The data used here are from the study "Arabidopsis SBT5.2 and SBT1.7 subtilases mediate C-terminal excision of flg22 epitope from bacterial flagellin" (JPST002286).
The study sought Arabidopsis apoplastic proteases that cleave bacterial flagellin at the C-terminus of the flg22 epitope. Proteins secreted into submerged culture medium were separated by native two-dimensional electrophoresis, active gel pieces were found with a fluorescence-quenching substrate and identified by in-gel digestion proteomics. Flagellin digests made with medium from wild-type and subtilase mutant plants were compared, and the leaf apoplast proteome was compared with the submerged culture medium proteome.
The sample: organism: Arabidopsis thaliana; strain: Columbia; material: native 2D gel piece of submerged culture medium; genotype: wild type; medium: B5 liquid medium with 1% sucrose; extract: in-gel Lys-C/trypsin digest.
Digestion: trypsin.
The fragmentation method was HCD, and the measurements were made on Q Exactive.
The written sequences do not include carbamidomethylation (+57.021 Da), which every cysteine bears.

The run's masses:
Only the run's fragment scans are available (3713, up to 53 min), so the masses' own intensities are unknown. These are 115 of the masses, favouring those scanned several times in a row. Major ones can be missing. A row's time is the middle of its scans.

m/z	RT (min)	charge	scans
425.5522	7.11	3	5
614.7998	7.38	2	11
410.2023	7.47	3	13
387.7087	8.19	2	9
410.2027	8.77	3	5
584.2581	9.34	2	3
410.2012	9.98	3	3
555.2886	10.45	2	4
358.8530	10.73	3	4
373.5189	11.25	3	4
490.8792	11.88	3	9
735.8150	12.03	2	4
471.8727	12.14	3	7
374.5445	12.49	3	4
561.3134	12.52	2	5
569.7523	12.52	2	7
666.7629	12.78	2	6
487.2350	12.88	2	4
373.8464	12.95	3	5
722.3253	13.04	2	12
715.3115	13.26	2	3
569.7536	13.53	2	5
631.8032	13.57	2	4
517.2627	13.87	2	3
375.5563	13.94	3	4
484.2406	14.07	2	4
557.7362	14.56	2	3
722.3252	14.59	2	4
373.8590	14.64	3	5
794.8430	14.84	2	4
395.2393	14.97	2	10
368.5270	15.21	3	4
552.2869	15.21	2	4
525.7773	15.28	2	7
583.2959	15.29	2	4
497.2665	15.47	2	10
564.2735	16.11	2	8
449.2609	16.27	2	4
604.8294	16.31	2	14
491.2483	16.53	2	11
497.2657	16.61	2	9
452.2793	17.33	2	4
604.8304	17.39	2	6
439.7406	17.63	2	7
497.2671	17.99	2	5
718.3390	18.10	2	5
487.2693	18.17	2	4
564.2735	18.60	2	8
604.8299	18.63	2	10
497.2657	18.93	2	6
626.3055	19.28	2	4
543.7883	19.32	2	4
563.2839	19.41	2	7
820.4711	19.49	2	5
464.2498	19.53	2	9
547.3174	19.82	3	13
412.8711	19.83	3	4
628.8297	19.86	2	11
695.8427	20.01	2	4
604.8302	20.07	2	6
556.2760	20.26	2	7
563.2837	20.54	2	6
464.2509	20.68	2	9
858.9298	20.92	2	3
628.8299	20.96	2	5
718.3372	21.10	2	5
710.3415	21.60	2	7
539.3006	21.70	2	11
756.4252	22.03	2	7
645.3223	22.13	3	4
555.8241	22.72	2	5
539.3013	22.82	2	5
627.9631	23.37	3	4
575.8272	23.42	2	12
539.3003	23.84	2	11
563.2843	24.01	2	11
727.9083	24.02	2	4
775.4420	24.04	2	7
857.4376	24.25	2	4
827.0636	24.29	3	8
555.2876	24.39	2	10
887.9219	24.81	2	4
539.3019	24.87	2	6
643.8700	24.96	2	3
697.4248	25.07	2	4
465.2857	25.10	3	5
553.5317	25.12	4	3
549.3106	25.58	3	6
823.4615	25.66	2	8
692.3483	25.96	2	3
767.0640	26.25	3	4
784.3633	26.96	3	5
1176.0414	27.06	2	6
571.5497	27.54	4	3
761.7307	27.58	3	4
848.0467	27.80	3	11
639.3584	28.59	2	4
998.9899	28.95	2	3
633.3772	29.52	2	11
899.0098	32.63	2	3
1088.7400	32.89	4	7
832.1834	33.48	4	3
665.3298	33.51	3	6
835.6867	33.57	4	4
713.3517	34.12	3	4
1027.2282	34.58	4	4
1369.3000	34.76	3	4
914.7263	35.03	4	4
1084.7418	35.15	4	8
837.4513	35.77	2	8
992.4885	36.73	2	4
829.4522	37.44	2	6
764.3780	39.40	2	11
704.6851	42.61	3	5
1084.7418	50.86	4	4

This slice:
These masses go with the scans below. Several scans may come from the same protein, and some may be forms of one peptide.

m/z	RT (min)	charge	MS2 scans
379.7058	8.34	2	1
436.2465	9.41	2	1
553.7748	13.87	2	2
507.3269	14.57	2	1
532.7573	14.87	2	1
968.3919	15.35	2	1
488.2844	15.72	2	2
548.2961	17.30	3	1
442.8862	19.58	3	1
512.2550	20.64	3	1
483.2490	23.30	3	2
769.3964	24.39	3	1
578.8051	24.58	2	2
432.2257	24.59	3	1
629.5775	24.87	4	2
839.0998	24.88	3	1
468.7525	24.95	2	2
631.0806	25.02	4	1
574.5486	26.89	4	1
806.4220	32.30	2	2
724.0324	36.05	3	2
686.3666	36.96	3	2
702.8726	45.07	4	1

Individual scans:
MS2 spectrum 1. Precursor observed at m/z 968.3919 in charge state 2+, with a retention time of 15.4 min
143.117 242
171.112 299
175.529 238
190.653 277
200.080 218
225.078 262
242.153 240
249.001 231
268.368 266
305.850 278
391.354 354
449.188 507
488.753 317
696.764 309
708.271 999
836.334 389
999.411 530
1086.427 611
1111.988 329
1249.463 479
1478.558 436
Best match: GIASENDYSYQGSDGGCR
Estimated confidence: 90%
Close rivals: none
From: Cysteine proteinase (AXX17_At2g30560, A0A178VUF9, Arabidopsis thaliana)
Peaks accounted for: y4 = 449.188, y7 = 708.271, y8 = 836.334, y9 = 999.411, y10 = 1086.427, y13 = 1478.558, b2 = 171.112, b3 = 242.153, a2 = 143.117

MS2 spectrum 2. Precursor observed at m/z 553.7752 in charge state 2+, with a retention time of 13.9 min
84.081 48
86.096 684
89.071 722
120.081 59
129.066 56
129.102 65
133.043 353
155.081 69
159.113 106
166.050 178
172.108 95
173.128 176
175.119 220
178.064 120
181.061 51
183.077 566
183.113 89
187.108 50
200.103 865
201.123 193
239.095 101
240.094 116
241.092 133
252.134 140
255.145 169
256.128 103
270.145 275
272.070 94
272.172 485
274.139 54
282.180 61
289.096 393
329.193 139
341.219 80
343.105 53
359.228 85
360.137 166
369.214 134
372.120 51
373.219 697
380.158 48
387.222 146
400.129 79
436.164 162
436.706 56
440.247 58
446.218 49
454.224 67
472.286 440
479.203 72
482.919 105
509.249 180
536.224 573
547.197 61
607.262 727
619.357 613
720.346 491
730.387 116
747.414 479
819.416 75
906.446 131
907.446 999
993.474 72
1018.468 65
Best match: AQCQFVTPR
Estimated confidence: 99%
Close rivals: none
From: Peroxidase 22 (PER22, P24102, Arabidopsis thaliana) (or a close relative)
Peaks accounted for: y1 = 175.119, y2 = 272.172, y3 = 373.219, y4 = 472.286, y5 = 619.357, y6 = 747.414, y7 = 907.446, y7++ = 454.224, b2 = 200.103, b3 = 360.137, y2-NH3 = 255.145, y6-NH3 = 730.387, y8-H2O++ = 509.249, b2-NH3 = 183.077, b3-NH3 = 343.105, a2 = 172.108, int(VT-CO) = 173.128, int(VT-H2O) = 183.113, int(VT) = 201.123, int(QC) = 289.096, int(CQF) = 436.164, imm(F) = 120.081, imm(C(cam)) = 133.043

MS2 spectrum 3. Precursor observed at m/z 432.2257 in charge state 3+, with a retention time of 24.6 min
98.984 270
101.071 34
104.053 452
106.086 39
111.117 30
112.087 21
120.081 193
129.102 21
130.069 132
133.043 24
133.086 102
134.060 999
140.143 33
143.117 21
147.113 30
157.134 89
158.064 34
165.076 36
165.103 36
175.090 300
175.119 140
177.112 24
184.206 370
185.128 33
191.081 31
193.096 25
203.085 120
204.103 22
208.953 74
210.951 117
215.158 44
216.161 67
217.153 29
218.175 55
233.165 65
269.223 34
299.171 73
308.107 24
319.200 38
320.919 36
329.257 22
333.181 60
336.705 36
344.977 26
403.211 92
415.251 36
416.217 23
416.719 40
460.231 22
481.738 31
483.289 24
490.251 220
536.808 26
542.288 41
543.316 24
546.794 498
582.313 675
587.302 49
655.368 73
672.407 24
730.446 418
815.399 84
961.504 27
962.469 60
Best match: MALFCLRPMR
Estimated confidence: 99%
Close rivals: none
From: Probable protein phosphatase 2C 68 (PP2C68, Q84JD5, Arabidopsis thaliana)
Peaks accounted for: y1 = 175.119, y3 = 403.211, y5++ = 336.705, y6++ = 416.719, y7++ = 490.251, y8++ = 546.794, y9++ = 582.313, b2 = 203.085, y4-NH3 = 542.288, y5-NH3 = 655.368, y6-NH3 = 815.399, y7-NH3 = 962.469, y7-NH3++ = 481.738, a2 = 175.090, int(AL-CO) = 157.134, int(AL) = 185.128, int(FC) = 308.107, imm(M) = 104.053, imm(R-NH3) = 112.087, imm(F) = 120.081, imm(C(cam)) = 133.043

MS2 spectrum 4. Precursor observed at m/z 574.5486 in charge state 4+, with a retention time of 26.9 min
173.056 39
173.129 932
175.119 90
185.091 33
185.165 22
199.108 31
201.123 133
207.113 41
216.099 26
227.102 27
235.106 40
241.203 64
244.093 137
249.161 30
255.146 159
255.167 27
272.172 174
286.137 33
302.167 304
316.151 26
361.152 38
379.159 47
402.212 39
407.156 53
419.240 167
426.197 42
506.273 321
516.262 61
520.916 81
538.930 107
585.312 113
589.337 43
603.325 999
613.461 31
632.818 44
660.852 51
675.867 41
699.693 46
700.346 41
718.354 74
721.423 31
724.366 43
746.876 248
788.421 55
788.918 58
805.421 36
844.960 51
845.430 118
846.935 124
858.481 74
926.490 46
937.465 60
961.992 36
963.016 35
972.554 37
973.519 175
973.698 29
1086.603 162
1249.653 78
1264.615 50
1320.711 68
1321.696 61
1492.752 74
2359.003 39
Best match: SIGDAYLKRPEFSLDPSFPR
Estimated confidence: 99%
Close rivals: none
From: Probable protein phosphatase 2C 68 (PP2C68, Q84JD5, Arabidopsis thaliana)
Peaks accounted for: y1 = 175.119, y2 = 272.172, y3 = 419.240, y4 = 506.273, y5 = 603.325, y5++ = 302.167, y6 = 718.354, y12++ = 724.366, y13++ = 788.421, y14++ = 844.960, y15++ = 926.490, b2 = 201.123, b15++ = 846.935, y2-NH3 = 255.146, y3-NH3 = 402.212, y5-H2O = 585.312, y6-H2O = 700.346, b5-H2O = 426.197, a2 = 173.129, int(GD) = 173.056, int(PS) = 185.091, int(PE-CO) = 199.108, int(AY-CO) = 207.113, int(PE) = 227.102, int(AY) = 235.106, int(GDA) = 244.093, int(IGD) = 286.137, int(SLD) = 316.151, int(GDAY) = 407.156, y13++ iso1 = 788.918

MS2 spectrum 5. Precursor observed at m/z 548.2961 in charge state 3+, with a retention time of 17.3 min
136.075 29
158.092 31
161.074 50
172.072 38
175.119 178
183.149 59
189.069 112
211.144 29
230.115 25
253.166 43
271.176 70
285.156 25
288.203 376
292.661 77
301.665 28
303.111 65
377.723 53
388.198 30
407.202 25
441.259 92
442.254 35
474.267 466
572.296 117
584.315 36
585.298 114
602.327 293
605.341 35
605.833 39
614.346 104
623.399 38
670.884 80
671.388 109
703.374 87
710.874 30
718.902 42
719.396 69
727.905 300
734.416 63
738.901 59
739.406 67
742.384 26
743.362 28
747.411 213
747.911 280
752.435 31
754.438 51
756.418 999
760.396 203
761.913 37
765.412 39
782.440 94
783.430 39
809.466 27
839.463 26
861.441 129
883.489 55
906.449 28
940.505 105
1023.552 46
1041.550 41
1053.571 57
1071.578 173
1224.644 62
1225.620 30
Best match: MGNLRPLTGTQGEIR
Estimated confidence: 99%
Close rivals: none
From: Peroxidase 22 (PER22, P24102, Arabidopsis thaliana)
Peaks accounted for: y1 = 175.119, y2 = 288.203, y4 = 474.267, y5 = 602.327, y5++ = 301.665, y6 = 703.374, y7 = 760.396, y8 = 861.441, y10 = 1071.578, y11++ = 614.346, y12++ = 670.884, y13++ = 727.905, y14++ = 756.418, b2 = 189.069, b3 = 303.111, b5 = 572.296, b7 = 782.440, b8 = 883.489, b9 = 940.505, b10 = 1041.550, y1-NH3 = 158.092, y2-NH3 = 271.176, y5-H2O = 584.315, y5-H2O++ = 292.661, y7-H2O = 742.384, y7-NH3 = 743.362, y10-H2O = 1053.571, y11-H2O++ = 605.341, y11-NH3++ = 605.833, y13-H2O++ = 718.902, y13-NH3++ = 719.396, y14-H2O++ = 747.411, y14-NH3++ = 747.911, b7-NH3 = 765.412, b10-H2O = 1023.552, a2 = 161.074, a7 = 754.438, int(GN) = 172.072, int(PL-CO) = 183.149, int(PL) = 211.144, int(TQ) = 230.115, int(GNL) = 285.156, int(GNLR) = 441.259, y12++ iso1 = 671.388

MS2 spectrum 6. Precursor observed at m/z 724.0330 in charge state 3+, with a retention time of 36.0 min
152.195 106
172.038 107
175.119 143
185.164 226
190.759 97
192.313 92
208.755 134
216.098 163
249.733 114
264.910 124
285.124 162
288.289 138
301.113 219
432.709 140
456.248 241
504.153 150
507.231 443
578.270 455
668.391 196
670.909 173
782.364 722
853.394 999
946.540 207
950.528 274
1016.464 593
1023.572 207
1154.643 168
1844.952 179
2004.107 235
Best match: VLNEVLLQNMYAGFAGSMGR
Estimated confidence: 90%
Close rivals: none
From: Lectin-like protein At3g16530 (At3g16530, Q9LK72, Arabidopsis thaliana)
Peaks accounted for: y1 = 175.119, y5 = 507.231, y6 = 578.270, y8 = 782.364, y9 = 853.394, y10 = 1016.464, b4 = 456.248, b6 = 668.391, b9 = 1023.572, b10 = 1154.643, a2 = 185.164, int(AGS) = 216.098

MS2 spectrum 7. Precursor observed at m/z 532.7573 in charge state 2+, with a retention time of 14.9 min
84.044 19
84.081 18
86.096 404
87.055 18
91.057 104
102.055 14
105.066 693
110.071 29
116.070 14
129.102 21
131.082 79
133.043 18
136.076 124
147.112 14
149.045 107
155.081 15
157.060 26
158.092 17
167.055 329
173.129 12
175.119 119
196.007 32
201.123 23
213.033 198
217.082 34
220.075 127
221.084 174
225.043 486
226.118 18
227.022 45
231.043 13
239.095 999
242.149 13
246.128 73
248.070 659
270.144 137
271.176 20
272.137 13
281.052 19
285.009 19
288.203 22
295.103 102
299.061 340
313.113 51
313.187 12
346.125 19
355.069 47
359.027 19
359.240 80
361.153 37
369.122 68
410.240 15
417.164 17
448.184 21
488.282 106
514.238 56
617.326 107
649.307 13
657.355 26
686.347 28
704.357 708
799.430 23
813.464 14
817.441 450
Best match: SCISEEALR
Estimated confidence: 99%
Close rivals: none
From: Probable protein phosphatase 2C 68 (PP2C68, Q84JD5, Arabidopsis thaliana)
Peaks accounted for: y1 = 175.119, y2 = 288.203, y3 = 359.240, y4 = 488.282, y5 = 617.326, y6 = 704.357, y7 = 817.441, b2 = 248.070, b3 = 361.153, b4 = 448.184, y1-NH3 = 158.092, y2-NH3 = 271.176, y6-H2O = 686.347, y7-H2O = 799.430, a2 = 220.075, int(SEE) = 346.125, int(SEEA) = 417.164, imm(E-H2O) = 84.044, imm(L/I) = 86.096, imm(E) = 102.055, imm(C(cam)) = 133.043

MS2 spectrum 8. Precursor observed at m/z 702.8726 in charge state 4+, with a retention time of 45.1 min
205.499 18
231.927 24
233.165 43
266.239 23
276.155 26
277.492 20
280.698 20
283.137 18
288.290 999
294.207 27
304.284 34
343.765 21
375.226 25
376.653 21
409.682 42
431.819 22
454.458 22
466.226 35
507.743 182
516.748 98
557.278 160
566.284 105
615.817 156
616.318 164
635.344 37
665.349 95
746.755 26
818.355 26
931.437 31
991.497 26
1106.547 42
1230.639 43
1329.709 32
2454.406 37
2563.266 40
Best match: RFFHDDITVVVIFIDNELLM(ox)VEK
Estimated confidence: 99%
Close rivals: none
From: Probable protein phosphatase 2C 68 (PP2C68, Q84JD5, Arabidopsis thaliana)
Peaks accounted for: y2 = 276.155, y3 = 375.226, y5 = 635.344, y8 = 991.497, y9 = 1106.547, b6 = 818.355, b6++ = 409.682, b7 = 931.437, b7++ = 466.226, b8++ = 516.748, b9++ = 566.284, b10 = 1230.639, b10++ = 615.817, b11 = 1329.709, b11++ = 665.349, b8-H2O++ = 507.743, b9-H2O++ = 557.278, b10++ iso1 = 616.318

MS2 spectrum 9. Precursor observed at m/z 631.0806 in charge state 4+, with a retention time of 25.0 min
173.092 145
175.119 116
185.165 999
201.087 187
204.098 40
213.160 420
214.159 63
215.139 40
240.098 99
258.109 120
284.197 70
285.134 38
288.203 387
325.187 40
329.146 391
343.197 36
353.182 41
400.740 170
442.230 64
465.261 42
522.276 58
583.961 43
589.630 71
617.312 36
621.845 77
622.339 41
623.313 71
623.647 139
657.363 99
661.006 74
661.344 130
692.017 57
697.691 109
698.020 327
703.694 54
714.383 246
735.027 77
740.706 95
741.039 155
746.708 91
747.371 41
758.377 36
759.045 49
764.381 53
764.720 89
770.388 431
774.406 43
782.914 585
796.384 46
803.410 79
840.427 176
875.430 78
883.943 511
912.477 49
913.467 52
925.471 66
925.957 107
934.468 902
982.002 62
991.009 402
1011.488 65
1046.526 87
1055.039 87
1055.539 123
Best match: IVAEQLTSDHNAALEEVRQELR
Estimated confidence: 99%
Close rivals: none
From: Probable protein phosphatase 2C 68 (PP2C68, Q84JD5, Arabidopsis thaliana)
Peaks accounted for: y1 = 175.119, y2 = 288.203, y6++ = 400.740, y7++ = 465.261, y10++ = 621.845, y11++ = 657.363, y12++ = 714.383, y13++ = 782.914, y13+++ = 522.276, y14++ = 840.427, y15++ = 883.943, y15+++ = 589.630, y16++ = 934.468, y16+++ = 623.313, y17++ = 991.009, y17+++ = 661.006, y18++ = 1055.039, y18+++ = 703.694, y19+++ = 746.708, y20+++ = 770.388, y21+++ = 803.410, b2 = 213.160, b3 = 284.197, y13-NH3++ = 774.406, y15-NH3++ = 875.430, y16-NH3++ = 925.957, y17-H2O++ = 982.002, y18-NH3++ = 1046.526, a2 = 185.165, int(AE-CO) = 173.092, int(AE) = 201.087, int(LT) = 215.139, int(EQ-H2O) = 240.098, int(EQ) = 258.109, int(QLT-H2O) = 325.187, int(AEQ) = 329.146, int(QLT) = 343.197, int(AEQL) = 442.230, y16+++ iso1 = 623.647, y17+++ iso1 = 661.344, y18++ iso1 = 1055.539

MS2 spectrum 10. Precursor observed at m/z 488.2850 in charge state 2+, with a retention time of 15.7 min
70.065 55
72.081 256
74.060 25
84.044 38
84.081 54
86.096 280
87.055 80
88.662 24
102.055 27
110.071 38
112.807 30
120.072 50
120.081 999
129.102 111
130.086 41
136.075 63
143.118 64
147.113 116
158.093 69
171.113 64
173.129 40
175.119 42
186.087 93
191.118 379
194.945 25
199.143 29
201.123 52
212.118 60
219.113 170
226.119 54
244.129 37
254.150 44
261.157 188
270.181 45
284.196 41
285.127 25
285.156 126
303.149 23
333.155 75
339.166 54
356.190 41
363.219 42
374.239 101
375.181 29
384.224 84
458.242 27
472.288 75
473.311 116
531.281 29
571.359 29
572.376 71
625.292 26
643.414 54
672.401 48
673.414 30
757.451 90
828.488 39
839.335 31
Best match: FANAVVINK
Estimated confidence: 99%
Close rivals: none
From: Glycerophosphodiester phosphodiesterase GDPDL1 (GDPDL1, Q7Y208, Arabidopsis thaliana) (or a close relative)
Peaks accounted for: y1 = 147.113, y2 = 261.157, y3 = 374.239, y4 = 473.311, y5 = 572.376, y6 = 643.414, y7 = 757.451, y8 = 828.488, b2 = 219.113, b3 = 333.155, y1-H2O = 129.102, y1-NH3 = 130.086, y2-NH3 = 244.129, a2 = 191.118, int(AV-CO) = 143.118, int(AN-CO) = 158.093, int(AV) = 171.113, int(AN) = 186.087, int(VV) = 199.143, int(AVV) = 270.181, int(NAV) = 285.156, int(ANAV) = 356.190, int(NAVV) = 384.224, imm(V) = 72.081, imm(K-NH3) = 84.081, imm(L/I) = 86.096, imm(N) = 87.055, imm(F) = 120.081

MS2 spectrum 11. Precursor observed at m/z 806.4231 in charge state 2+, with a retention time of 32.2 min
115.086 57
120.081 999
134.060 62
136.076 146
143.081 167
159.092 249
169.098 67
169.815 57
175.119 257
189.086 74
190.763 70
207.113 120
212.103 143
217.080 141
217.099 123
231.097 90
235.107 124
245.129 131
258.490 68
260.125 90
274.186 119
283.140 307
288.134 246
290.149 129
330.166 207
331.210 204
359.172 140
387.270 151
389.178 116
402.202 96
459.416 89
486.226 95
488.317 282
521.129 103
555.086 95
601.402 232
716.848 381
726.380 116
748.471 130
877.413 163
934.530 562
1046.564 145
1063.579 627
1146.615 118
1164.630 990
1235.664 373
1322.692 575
Best match: AAFSATEEGFLTLVR
Estimated confidence: 99%
Close rivals: none
From: Probable protein phosphatase 2C 68 (PP2C68, Q84JD5, Arabidopsis thaliana)
Peaks accounted for: y1 = 175.119, y2 = 274.186, y3 = 387.270, y4 = 488.317, y5 = 601.402, y6 = 748.471, y8 = 934.530, y9 = 1063.579, y10 = 1164.630, y11 = 1235.664, y12 = 1322.692, b2 = 143.081, b3 = 290.149, y10-H2O = 1146.615, y13-H2O++ = 726.380, b4-H2O = 359.172, a2 = 115.086, int(FS-CO) = 207.113, int(FS-H2O) = 217.099, int(TE) = 231.097, int(FS) = 235.107, int(SAT) = 260.125, imm(F) = 120.081

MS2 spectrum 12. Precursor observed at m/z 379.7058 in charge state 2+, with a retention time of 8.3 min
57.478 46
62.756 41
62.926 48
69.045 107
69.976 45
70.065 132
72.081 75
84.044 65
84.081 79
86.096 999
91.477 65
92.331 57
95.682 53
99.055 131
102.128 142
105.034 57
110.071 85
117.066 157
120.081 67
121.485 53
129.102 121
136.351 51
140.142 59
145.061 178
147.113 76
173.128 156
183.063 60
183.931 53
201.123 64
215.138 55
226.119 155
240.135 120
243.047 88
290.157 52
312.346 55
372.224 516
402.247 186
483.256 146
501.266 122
Best match: GSLEPQK
Estimated confidence: 55%
Close rivals: none
From: Protein disulfide-isomerase like 2-1 (PDIL2-1, O22263, Arabidopsis thaliana), if the peptide is right
Peaks accounted for: y1 = 147.113, y3 = 372.224, y4 = 501.266, b2 = 145.061, y1-H2O = 129.102, y4-H2O = 483.256, b3-H2O = 240.135, a2 = 117.066, int(SL-CO) = 173.128, int(SL) = 201.123, int(PQ) = 226.119, imm(P) = 70.065, imm(E-H2O) = 84.044, imm(K-NH3) = 84.081, imm(L/I) = 86.096

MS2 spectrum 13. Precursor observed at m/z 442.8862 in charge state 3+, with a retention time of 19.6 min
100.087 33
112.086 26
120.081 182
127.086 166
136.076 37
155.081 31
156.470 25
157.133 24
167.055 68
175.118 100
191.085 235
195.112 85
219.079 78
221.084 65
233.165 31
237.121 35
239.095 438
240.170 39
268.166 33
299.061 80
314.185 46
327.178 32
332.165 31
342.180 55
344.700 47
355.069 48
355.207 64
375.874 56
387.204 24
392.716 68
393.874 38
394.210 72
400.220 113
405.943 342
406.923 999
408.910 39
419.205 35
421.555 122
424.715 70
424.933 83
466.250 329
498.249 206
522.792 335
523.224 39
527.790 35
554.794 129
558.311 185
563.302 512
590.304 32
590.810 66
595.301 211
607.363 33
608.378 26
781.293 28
Best match: M(ox)ALFCLRPM(ox)R
Estimated confidence: 99%
Close rivals: none
From: Probable protein phosphatase 2C 68 (PP2C68, Q84JD5, Arabidopsis thaliana)
Peaks accounted for: y1 = 175.118, y3 = 419.205, y5++ = 344.700, y6++ = 424.715, y7++ = 498.249, y8++ = 554.794, y9++ = 590.304, y9+++ = 393.874, b2 = 219.079, b3 = 332.165, y3-CH4SO = 355.207, y6-CH4SO++ = 392.716, y7-CH4SO++ = 466.250, y8-CH4SO++ = 522.792, y9-CH4SO++ = 558.311, b2-CH4SO = 155.081, b3-CH4SO = 268.166, a2 = 191.085, precursor-CH4SO+++ = 421.555, imm(R-NH3) = 112.086, imm(F) = 120.081

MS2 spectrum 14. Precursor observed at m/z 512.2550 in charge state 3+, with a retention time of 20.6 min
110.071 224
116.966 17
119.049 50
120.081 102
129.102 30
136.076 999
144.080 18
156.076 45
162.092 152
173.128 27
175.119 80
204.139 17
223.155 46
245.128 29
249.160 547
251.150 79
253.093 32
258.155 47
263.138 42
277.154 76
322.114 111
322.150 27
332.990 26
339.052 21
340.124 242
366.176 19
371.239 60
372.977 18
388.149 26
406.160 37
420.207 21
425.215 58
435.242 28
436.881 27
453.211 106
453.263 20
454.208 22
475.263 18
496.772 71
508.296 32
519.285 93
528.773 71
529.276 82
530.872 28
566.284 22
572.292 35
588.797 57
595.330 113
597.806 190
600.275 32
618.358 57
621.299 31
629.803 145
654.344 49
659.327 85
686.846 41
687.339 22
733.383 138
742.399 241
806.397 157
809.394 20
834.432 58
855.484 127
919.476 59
Best match: YISDHLFSHLM(ox)R
Estimated confidence: 99%
Close rivals: none
From: Probable protein phosphatase 2C 68 (PP2C68, Q84JD5, Arabidopsis thaliana)
Peaks accounted for: y1 = 175.119, y2 = 322.150, y3 = 435.242, y4 = 572.292, y5 = 659.327, y6 = 806.397, y7 = 919.476, y8++ = 528.773, y10++ = 629.803, y10+++ = 420.207, b2 = 277.154, y2-CH4SO = 258.155, y3-CH4SO = 371.239, y4-CH4SO = 508.296, y5-CH4SO = 595.330, y6-CH4SO = 742.399, y7-CH4SO = 855.484, y8-CH4SO++ = 496.772, y10-CH4SO++ = 597.806, a2 = 249.160, int(HL-CO) = 223.155, int(HL) = 251.150, int(DH) = 253.093, int(SDH-H2O) = 322.114, int(SDH) = 340.124, int(DHL) = 366.176, int(ISDH) = 453.211, imm(H) = 110.071, imm(F) = 120.081, imm(Y) = 136.076, y8++ iso1 = 529.276

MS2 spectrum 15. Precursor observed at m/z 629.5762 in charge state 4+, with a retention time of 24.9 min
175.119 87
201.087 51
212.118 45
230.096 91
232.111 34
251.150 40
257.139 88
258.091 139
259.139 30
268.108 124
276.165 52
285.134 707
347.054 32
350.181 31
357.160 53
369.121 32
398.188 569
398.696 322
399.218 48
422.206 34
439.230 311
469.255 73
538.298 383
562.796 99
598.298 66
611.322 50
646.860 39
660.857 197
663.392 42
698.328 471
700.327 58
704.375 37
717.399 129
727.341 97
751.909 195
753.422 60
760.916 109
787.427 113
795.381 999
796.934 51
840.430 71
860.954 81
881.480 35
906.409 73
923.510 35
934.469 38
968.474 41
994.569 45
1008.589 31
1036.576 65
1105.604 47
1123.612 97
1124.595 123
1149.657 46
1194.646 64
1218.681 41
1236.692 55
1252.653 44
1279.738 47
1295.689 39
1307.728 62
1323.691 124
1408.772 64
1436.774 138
Best match: FHLAEELQRPVLSAEPCVYTR
Estimated confidence: 99%
Close rivals: none
From: Probable protein phosphatase 2C 68 (PP2C68, Q84JD5, Arabidopsis thaliana)
Peaks accounted for: y1 = 175.119, y2 = 276.165, y3 = 439.230, y4 = 538.298, y5 = 698.328, y6 = 795.381, b2 = 285.134, b4 = 469.255, b5 = 598.298, b6 = 727.341, b7 = 840.430, b9++ = 562.796, b10++ = 611.322, b11++ = 660.857, b12++ = 717.399, b13++ = 760.916, b15++ = 860.954, y2-NH3 = 259.139, y3-NH3 = 422.206, y7-H2O = 906.409, b13-H2O++ = 751.909, b14-H2O++ = 787.427, a2 = 257.139, int(AE) = 201.087, int(PC-CO) = 230.096, int(HL) = 251.150, int(PC) = 258.091, int(PCV) = 357.160

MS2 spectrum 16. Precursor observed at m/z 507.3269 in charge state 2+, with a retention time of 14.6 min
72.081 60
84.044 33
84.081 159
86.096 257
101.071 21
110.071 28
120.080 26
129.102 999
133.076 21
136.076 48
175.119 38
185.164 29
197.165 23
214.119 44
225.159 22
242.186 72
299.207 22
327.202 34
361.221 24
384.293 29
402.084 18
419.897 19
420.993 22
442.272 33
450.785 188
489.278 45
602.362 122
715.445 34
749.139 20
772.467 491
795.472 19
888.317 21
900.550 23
Best match: IKGIIQVSR
Estimated confidence: 99%
Close rivals: none
From: Probable protein phosphatase 2C 68 (PP2C68, Q84JD5, Arabidopsis thaliana) (or a close relative)
Peaks accounted for: y1 = 175.119, y3 = 361.221, y4 = 489.278, y5 = 602.362, y6 = 715.445, y7 = 772.467, y8++ = 450.785, b2 = 242.186, b3 = 299.207, y8-NH3++ = 442.272, b2-NH3 = 225.159, imm(V) = 72.081, imm(Q-NH3) = 84.044, imm(K-NH3) = 84.081, imm(L/I) = 86.096, imm(Q) = 101.071

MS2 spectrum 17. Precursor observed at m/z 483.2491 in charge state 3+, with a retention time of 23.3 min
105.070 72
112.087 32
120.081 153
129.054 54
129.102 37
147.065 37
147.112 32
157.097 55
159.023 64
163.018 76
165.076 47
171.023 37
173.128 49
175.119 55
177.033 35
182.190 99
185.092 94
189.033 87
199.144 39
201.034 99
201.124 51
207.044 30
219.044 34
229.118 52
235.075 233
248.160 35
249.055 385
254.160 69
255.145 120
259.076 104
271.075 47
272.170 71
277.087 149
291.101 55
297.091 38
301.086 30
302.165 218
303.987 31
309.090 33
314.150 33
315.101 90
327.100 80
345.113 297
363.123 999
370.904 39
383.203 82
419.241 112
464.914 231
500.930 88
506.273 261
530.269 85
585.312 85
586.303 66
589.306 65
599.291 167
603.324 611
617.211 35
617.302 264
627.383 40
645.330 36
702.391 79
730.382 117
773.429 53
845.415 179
Relative to scan 4, this peptide measures about 847.44 Da lighter. Recurring here: that scan's y1, y2, y3, y4, y5 and y5++.
Best match: RPEFSLDPSFPR
Estimated confidence: 99%
Close rivals: none
From: Probable protein phosphatase 2C 68 (PP2C68, Q84JD5, Arabidopsis thaliana)
Peaks accounted for: y1 = 175.119, y2 = 272.170, y3 = 419.241, y4 = 506.273, y5 = 603.324, y5++ = 302.165, b2 = 254.160, b3 = 383.203, b4 = 530.269, b5 = 617.302, b6 = 730.382, b7 = 845.415, y2-NH3 = 255.145, y5-H2O = 585.312, y5-NH3 = 586.303, b5-H2O = 599.291, a5 = 589.306, a6 = 702.391, imm(R-NH3) = 112.087, imm(F) = 120.081

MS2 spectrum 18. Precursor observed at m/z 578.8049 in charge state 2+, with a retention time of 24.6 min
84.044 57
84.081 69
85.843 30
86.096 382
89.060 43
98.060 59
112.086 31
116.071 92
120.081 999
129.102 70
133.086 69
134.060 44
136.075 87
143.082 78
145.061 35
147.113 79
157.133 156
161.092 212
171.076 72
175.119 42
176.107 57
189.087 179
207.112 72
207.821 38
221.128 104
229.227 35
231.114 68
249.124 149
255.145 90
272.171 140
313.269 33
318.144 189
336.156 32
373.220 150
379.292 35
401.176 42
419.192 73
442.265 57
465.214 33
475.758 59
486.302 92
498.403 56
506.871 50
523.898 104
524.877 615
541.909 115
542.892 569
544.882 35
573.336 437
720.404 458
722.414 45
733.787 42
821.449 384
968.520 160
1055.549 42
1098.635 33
Best match: TSFTFSITPR
Estimated confidence: 99%
Close rivals: none
From: Lectin-like protein At3g16530 (At3g16530, Q9LK72, Arabidopsis thaliana) (or a close relative)
Peaks accounted for: y1 = 175.119, y2 = 272.171, y3 = 373.220, y4 = 486.302, y5 = 573.336, y6 = 720.404, y7 = 821.449, y8 = 968.520, y9 = 1055.549, b2 = 189.087, b3 = 336.156, y2-NH3 = 255.145, y8-H2O++ = 475.758, b2-H2O = 171.076, b3-H2O = 318.144, b4-H2O = 419.192, a2 = 161.092, int(FT-CO) = 221.128, int(FT-H2O) = 231.114, int(FT) = 249.124, imm(L/I) = 86.096, imm(R-NH3) = 112.086, imm(F) = 120.081

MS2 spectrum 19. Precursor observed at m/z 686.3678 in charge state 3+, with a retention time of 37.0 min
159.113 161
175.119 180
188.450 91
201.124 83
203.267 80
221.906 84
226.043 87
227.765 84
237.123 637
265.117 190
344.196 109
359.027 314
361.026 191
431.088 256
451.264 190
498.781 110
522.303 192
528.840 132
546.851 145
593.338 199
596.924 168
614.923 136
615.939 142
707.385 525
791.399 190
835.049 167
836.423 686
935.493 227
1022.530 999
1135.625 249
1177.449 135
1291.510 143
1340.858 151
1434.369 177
Best match: TYTSLSGVLISVENAAYLR
Estimated confidence: 99%
Close rivals: none
From: Glycerophosphodiester phosphodiesterase GDPDL1 (GDPDL1, Q7Y208, Arabidopsis thaliana)
Peaks accounted for: y1 = 175.119, y3 = 451.264, y4 = 522.303, y5 = 593.338, y6 = 707.385, y7 = 836.423, y8 = 935.493, y9 = 1022.530, y10 = 1135.625, b2 = 265.117, b8-H2O = 791.399, a2 = 237.123, int(SL) = 201.124

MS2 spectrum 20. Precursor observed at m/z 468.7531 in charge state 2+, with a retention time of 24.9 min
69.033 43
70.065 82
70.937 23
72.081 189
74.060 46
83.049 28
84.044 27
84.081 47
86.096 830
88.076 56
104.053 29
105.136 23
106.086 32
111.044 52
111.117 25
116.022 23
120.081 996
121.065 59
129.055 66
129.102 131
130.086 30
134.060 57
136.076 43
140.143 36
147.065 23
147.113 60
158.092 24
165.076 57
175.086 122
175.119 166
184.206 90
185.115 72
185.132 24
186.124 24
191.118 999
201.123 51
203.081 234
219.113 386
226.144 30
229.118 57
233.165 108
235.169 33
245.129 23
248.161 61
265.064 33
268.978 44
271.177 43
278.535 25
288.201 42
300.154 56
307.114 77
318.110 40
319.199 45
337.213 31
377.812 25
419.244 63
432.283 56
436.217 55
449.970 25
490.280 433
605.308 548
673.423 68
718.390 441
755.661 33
Best match: AFIDAMIR
Estimated confidence: 99%
Close rivals: none
From: Peroxidase 22 (PER22, P24102, Arabidopsis thaliana)
Peaks accounted for: y1 = 175.119, y2 = 288.201, y3 = 419.244, y4 = 490.280, y5 = 605.308, y6 = 718.390, b2 = 219.113, y1-NH3 = 158.092, y2-NH3 = 271.177, a2 = 191.118, int(ID-CO) = 201.123, int(ID) = 229.118, int(MI) = 245.129, int(IDA) = 300.154, int(DAM) = 318.110, imm(L/I) = 86.096, imm(M) = 104.053, imm(F) = 120.081

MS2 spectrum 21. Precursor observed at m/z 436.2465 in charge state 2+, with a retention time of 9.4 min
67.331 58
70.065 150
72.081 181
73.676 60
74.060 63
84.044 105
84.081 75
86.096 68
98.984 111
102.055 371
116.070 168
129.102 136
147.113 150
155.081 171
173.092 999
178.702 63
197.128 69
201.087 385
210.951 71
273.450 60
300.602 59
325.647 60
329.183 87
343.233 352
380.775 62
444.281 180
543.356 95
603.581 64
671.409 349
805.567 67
Best match: AEGAVTPVK
Estimated confidence: 99%
Close rivals: none
From: Cysteine proteinase (AXX17_At2g30560, A0A178VUF9, Arabidopsis thaliana)
Peaks accounted for: y1 = 147.113, y3 = 343.233, y4 = 444.281, y7 = 671.409, b2 = 201.087, y1-H2O = 129.102, a2 = 173.092, int(PV) = 197.128, int(GAVT) = 329.183, imm(P) = 70.065, imm(V) = 72.081, imm(T) = 74.060, imm(E-H2O) = 84.044, imm(K-NH3) = 84.081, imm(E) = 102.055

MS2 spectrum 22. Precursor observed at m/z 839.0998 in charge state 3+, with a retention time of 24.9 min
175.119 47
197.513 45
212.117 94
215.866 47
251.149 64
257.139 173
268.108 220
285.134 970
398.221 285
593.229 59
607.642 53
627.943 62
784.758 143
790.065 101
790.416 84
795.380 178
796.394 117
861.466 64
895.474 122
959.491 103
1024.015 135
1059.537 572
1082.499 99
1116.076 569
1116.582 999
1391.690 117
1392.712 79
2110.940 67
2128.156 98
Same neutral mass as scan 15, at another charge and at about the same time. The peaks in common include that scan's b2, y1 and y6.
Best match: FHLAEELQRPVLSAEPCVYTR
Estimated confidence: 90%
Close rivals: none
From: Probable protein phosphatase 2C 68 (PP2C68, Q84JD5, Arabidopsis thaliana)
Peaks accounted for: y1 = 175.119, y6 = 795.380, y9 = 1082.499, y12 = 1391.690, y16++ = 959.491, y17++ = 1024.015, y18++ = 1059.537, y19++ = 1116.076, b2 = 285.134, b3 = 398.221, a2 = 257.139, int(HL) = 251.149, y19++ iso1 = 1116.582

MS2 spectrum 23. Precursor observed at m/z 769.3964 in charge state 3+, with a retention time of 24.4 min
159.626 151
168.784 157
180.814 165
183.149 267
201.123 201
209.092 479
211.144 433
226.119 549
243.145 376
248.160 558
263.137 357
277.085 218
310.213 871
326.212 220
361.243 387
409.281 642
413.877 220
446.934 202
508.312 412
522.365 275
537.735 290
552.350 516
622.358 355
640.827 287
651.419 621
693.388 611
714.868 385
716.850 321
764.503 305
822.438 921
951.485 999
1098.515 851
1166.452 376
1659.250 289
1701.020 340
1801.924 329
Best match: NKPLVVIGGGDSAM(ox)EEANFLTK
Estimated confidence: 99%
Close rivals: none
From: Thioredoxin reductase 2 (NTR2, Q39242, Arabidopsis thaliana)
Peaks accounted for: y2 = 248.160, y3 = 361.243, y4 = 508.312, y5 = 622.358, y6 = 693.388, y7 = 822.438, y8 = 951.485, y9 = 1098.515, b2 = 243.145, b5 = 552.350, b6 = 651.419, b6++ = 326.212, b7 = 764.503, b2-NH3 = 226.119, int(PL-CO) = 183.149, int(PL) = 211.144, int(M(ox)E) = 277.085, int(PLV) = 310.213, int(PLVV) = 409.281, int(PLVVI) = 522.365

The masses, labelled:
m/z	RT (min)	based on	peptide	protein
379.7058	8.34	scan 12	GSLEPQK (uncertain)	PDIL2-1, if the peptide is right
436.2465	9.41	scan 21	AEGAVTPVK	Cysteine proteinase (A0A178VUF9)
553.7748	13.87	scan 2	AQCQFVTPR	PER22 (or a close relative)
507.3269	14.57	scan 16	IKGIIQVSR	PP2C68 (or a close relative)
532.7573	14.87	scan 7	SCISEEALR	PP2C68
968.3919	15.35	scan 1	GIASENDYSYQGSDGGCR	Cysteine proteinase (A0A178VUF9)
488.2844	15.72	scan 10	FANAVVINK	GDPDL1 (or a close relative)
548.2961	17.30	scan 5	MGNLRPLTGTQGEIR	PER22
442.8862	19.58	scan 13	M(ox)ALFCLRPM(ox)R	PP2C68
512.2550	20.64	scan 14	YISDHLFSHLM(ox)R	PP2C68
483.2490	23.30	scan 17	RPEFSLDPSFPR	PP2C68
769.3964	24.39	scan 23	NKPLVVIGGGDSAM(ox)EEANFLTK	NTR2
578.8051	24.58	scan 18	TSFTFSITPR	At3g16530 (or a close relative)
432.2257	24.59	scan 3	MALFCLRPMR	PP2C68
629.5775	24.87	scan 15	FHLAEELQRPVLSAEPCVYTR	PP2C68
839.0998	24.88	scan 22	FHLAEELQRPVLSAEPCVYTR	PP2C68
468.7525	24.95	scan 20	AFIDAMIR	PER22
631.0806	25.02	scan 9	IVAEQLTSDHNAALEEVRQELR	PP2C68
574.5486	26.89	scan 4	SIGDAYLKRPEFSLDPSFPR	PP2C68
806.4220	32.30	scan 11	AAFSATEEGFLTLVR	PP2C68
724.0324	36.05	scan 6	VLNEVLLQNMYAGFAGSMGR	At3g16530
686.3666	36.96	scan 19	TYTSLSGVLISVENAAYLR	GDPDL1
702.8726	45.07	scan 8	RFFHDDITVVVIFIDNELLM(ox)VEK	PP2C68

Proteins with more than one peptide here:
- Scans 1 and 21: 2 peptides of Cysteine proteinase (AXX17_At2g30560, A0A178VUF9, Arabidopsis thaliana). These scans cover residues 138-146 and 210-227 of its 345 residues.
- Scans 2, 5 and 20: 3 peptides of Peroxidase 22 (PER22, P24102, Arabidopsis thaliana). These scans cover residues 204-212 and 304-326 of its 349 residues. 1 of the peptides could also come from a close relative.
- Scans 3, 4, 7, 8, 9, 11, 13, 14, 15, 16, 17 and 22: 10 peptides of Probable protein phosphatase 2C 68 (PP2C68, Q84JD5, Arabidopsis thaliana). These scans cover residues 8-17, 97-108, 114-137, 188-209, 228-277 and 346-368 of its 393 residues. 1 of the peptides could also come from a close relative.
- Scans 6 and 18: 2 peptides of Lectin-like protein At3g16530 (At3g16530, Q9LK72, Arabidopsis thaliana). These scans cover residues 88-97 and 238-257 of its 276 residues. 1 of the peptides could also come from a close relative.
- Scans 10 and 19: 2 peptides of Glycerophosphodiester phosphodiesterase GDPDL1 (GDPDL1, Q7Y208, Arabidopsis thaliana). These scans cover residues 494-512 and 584-592 of its 763 residues. 1 of the peptides could also come from a close relative.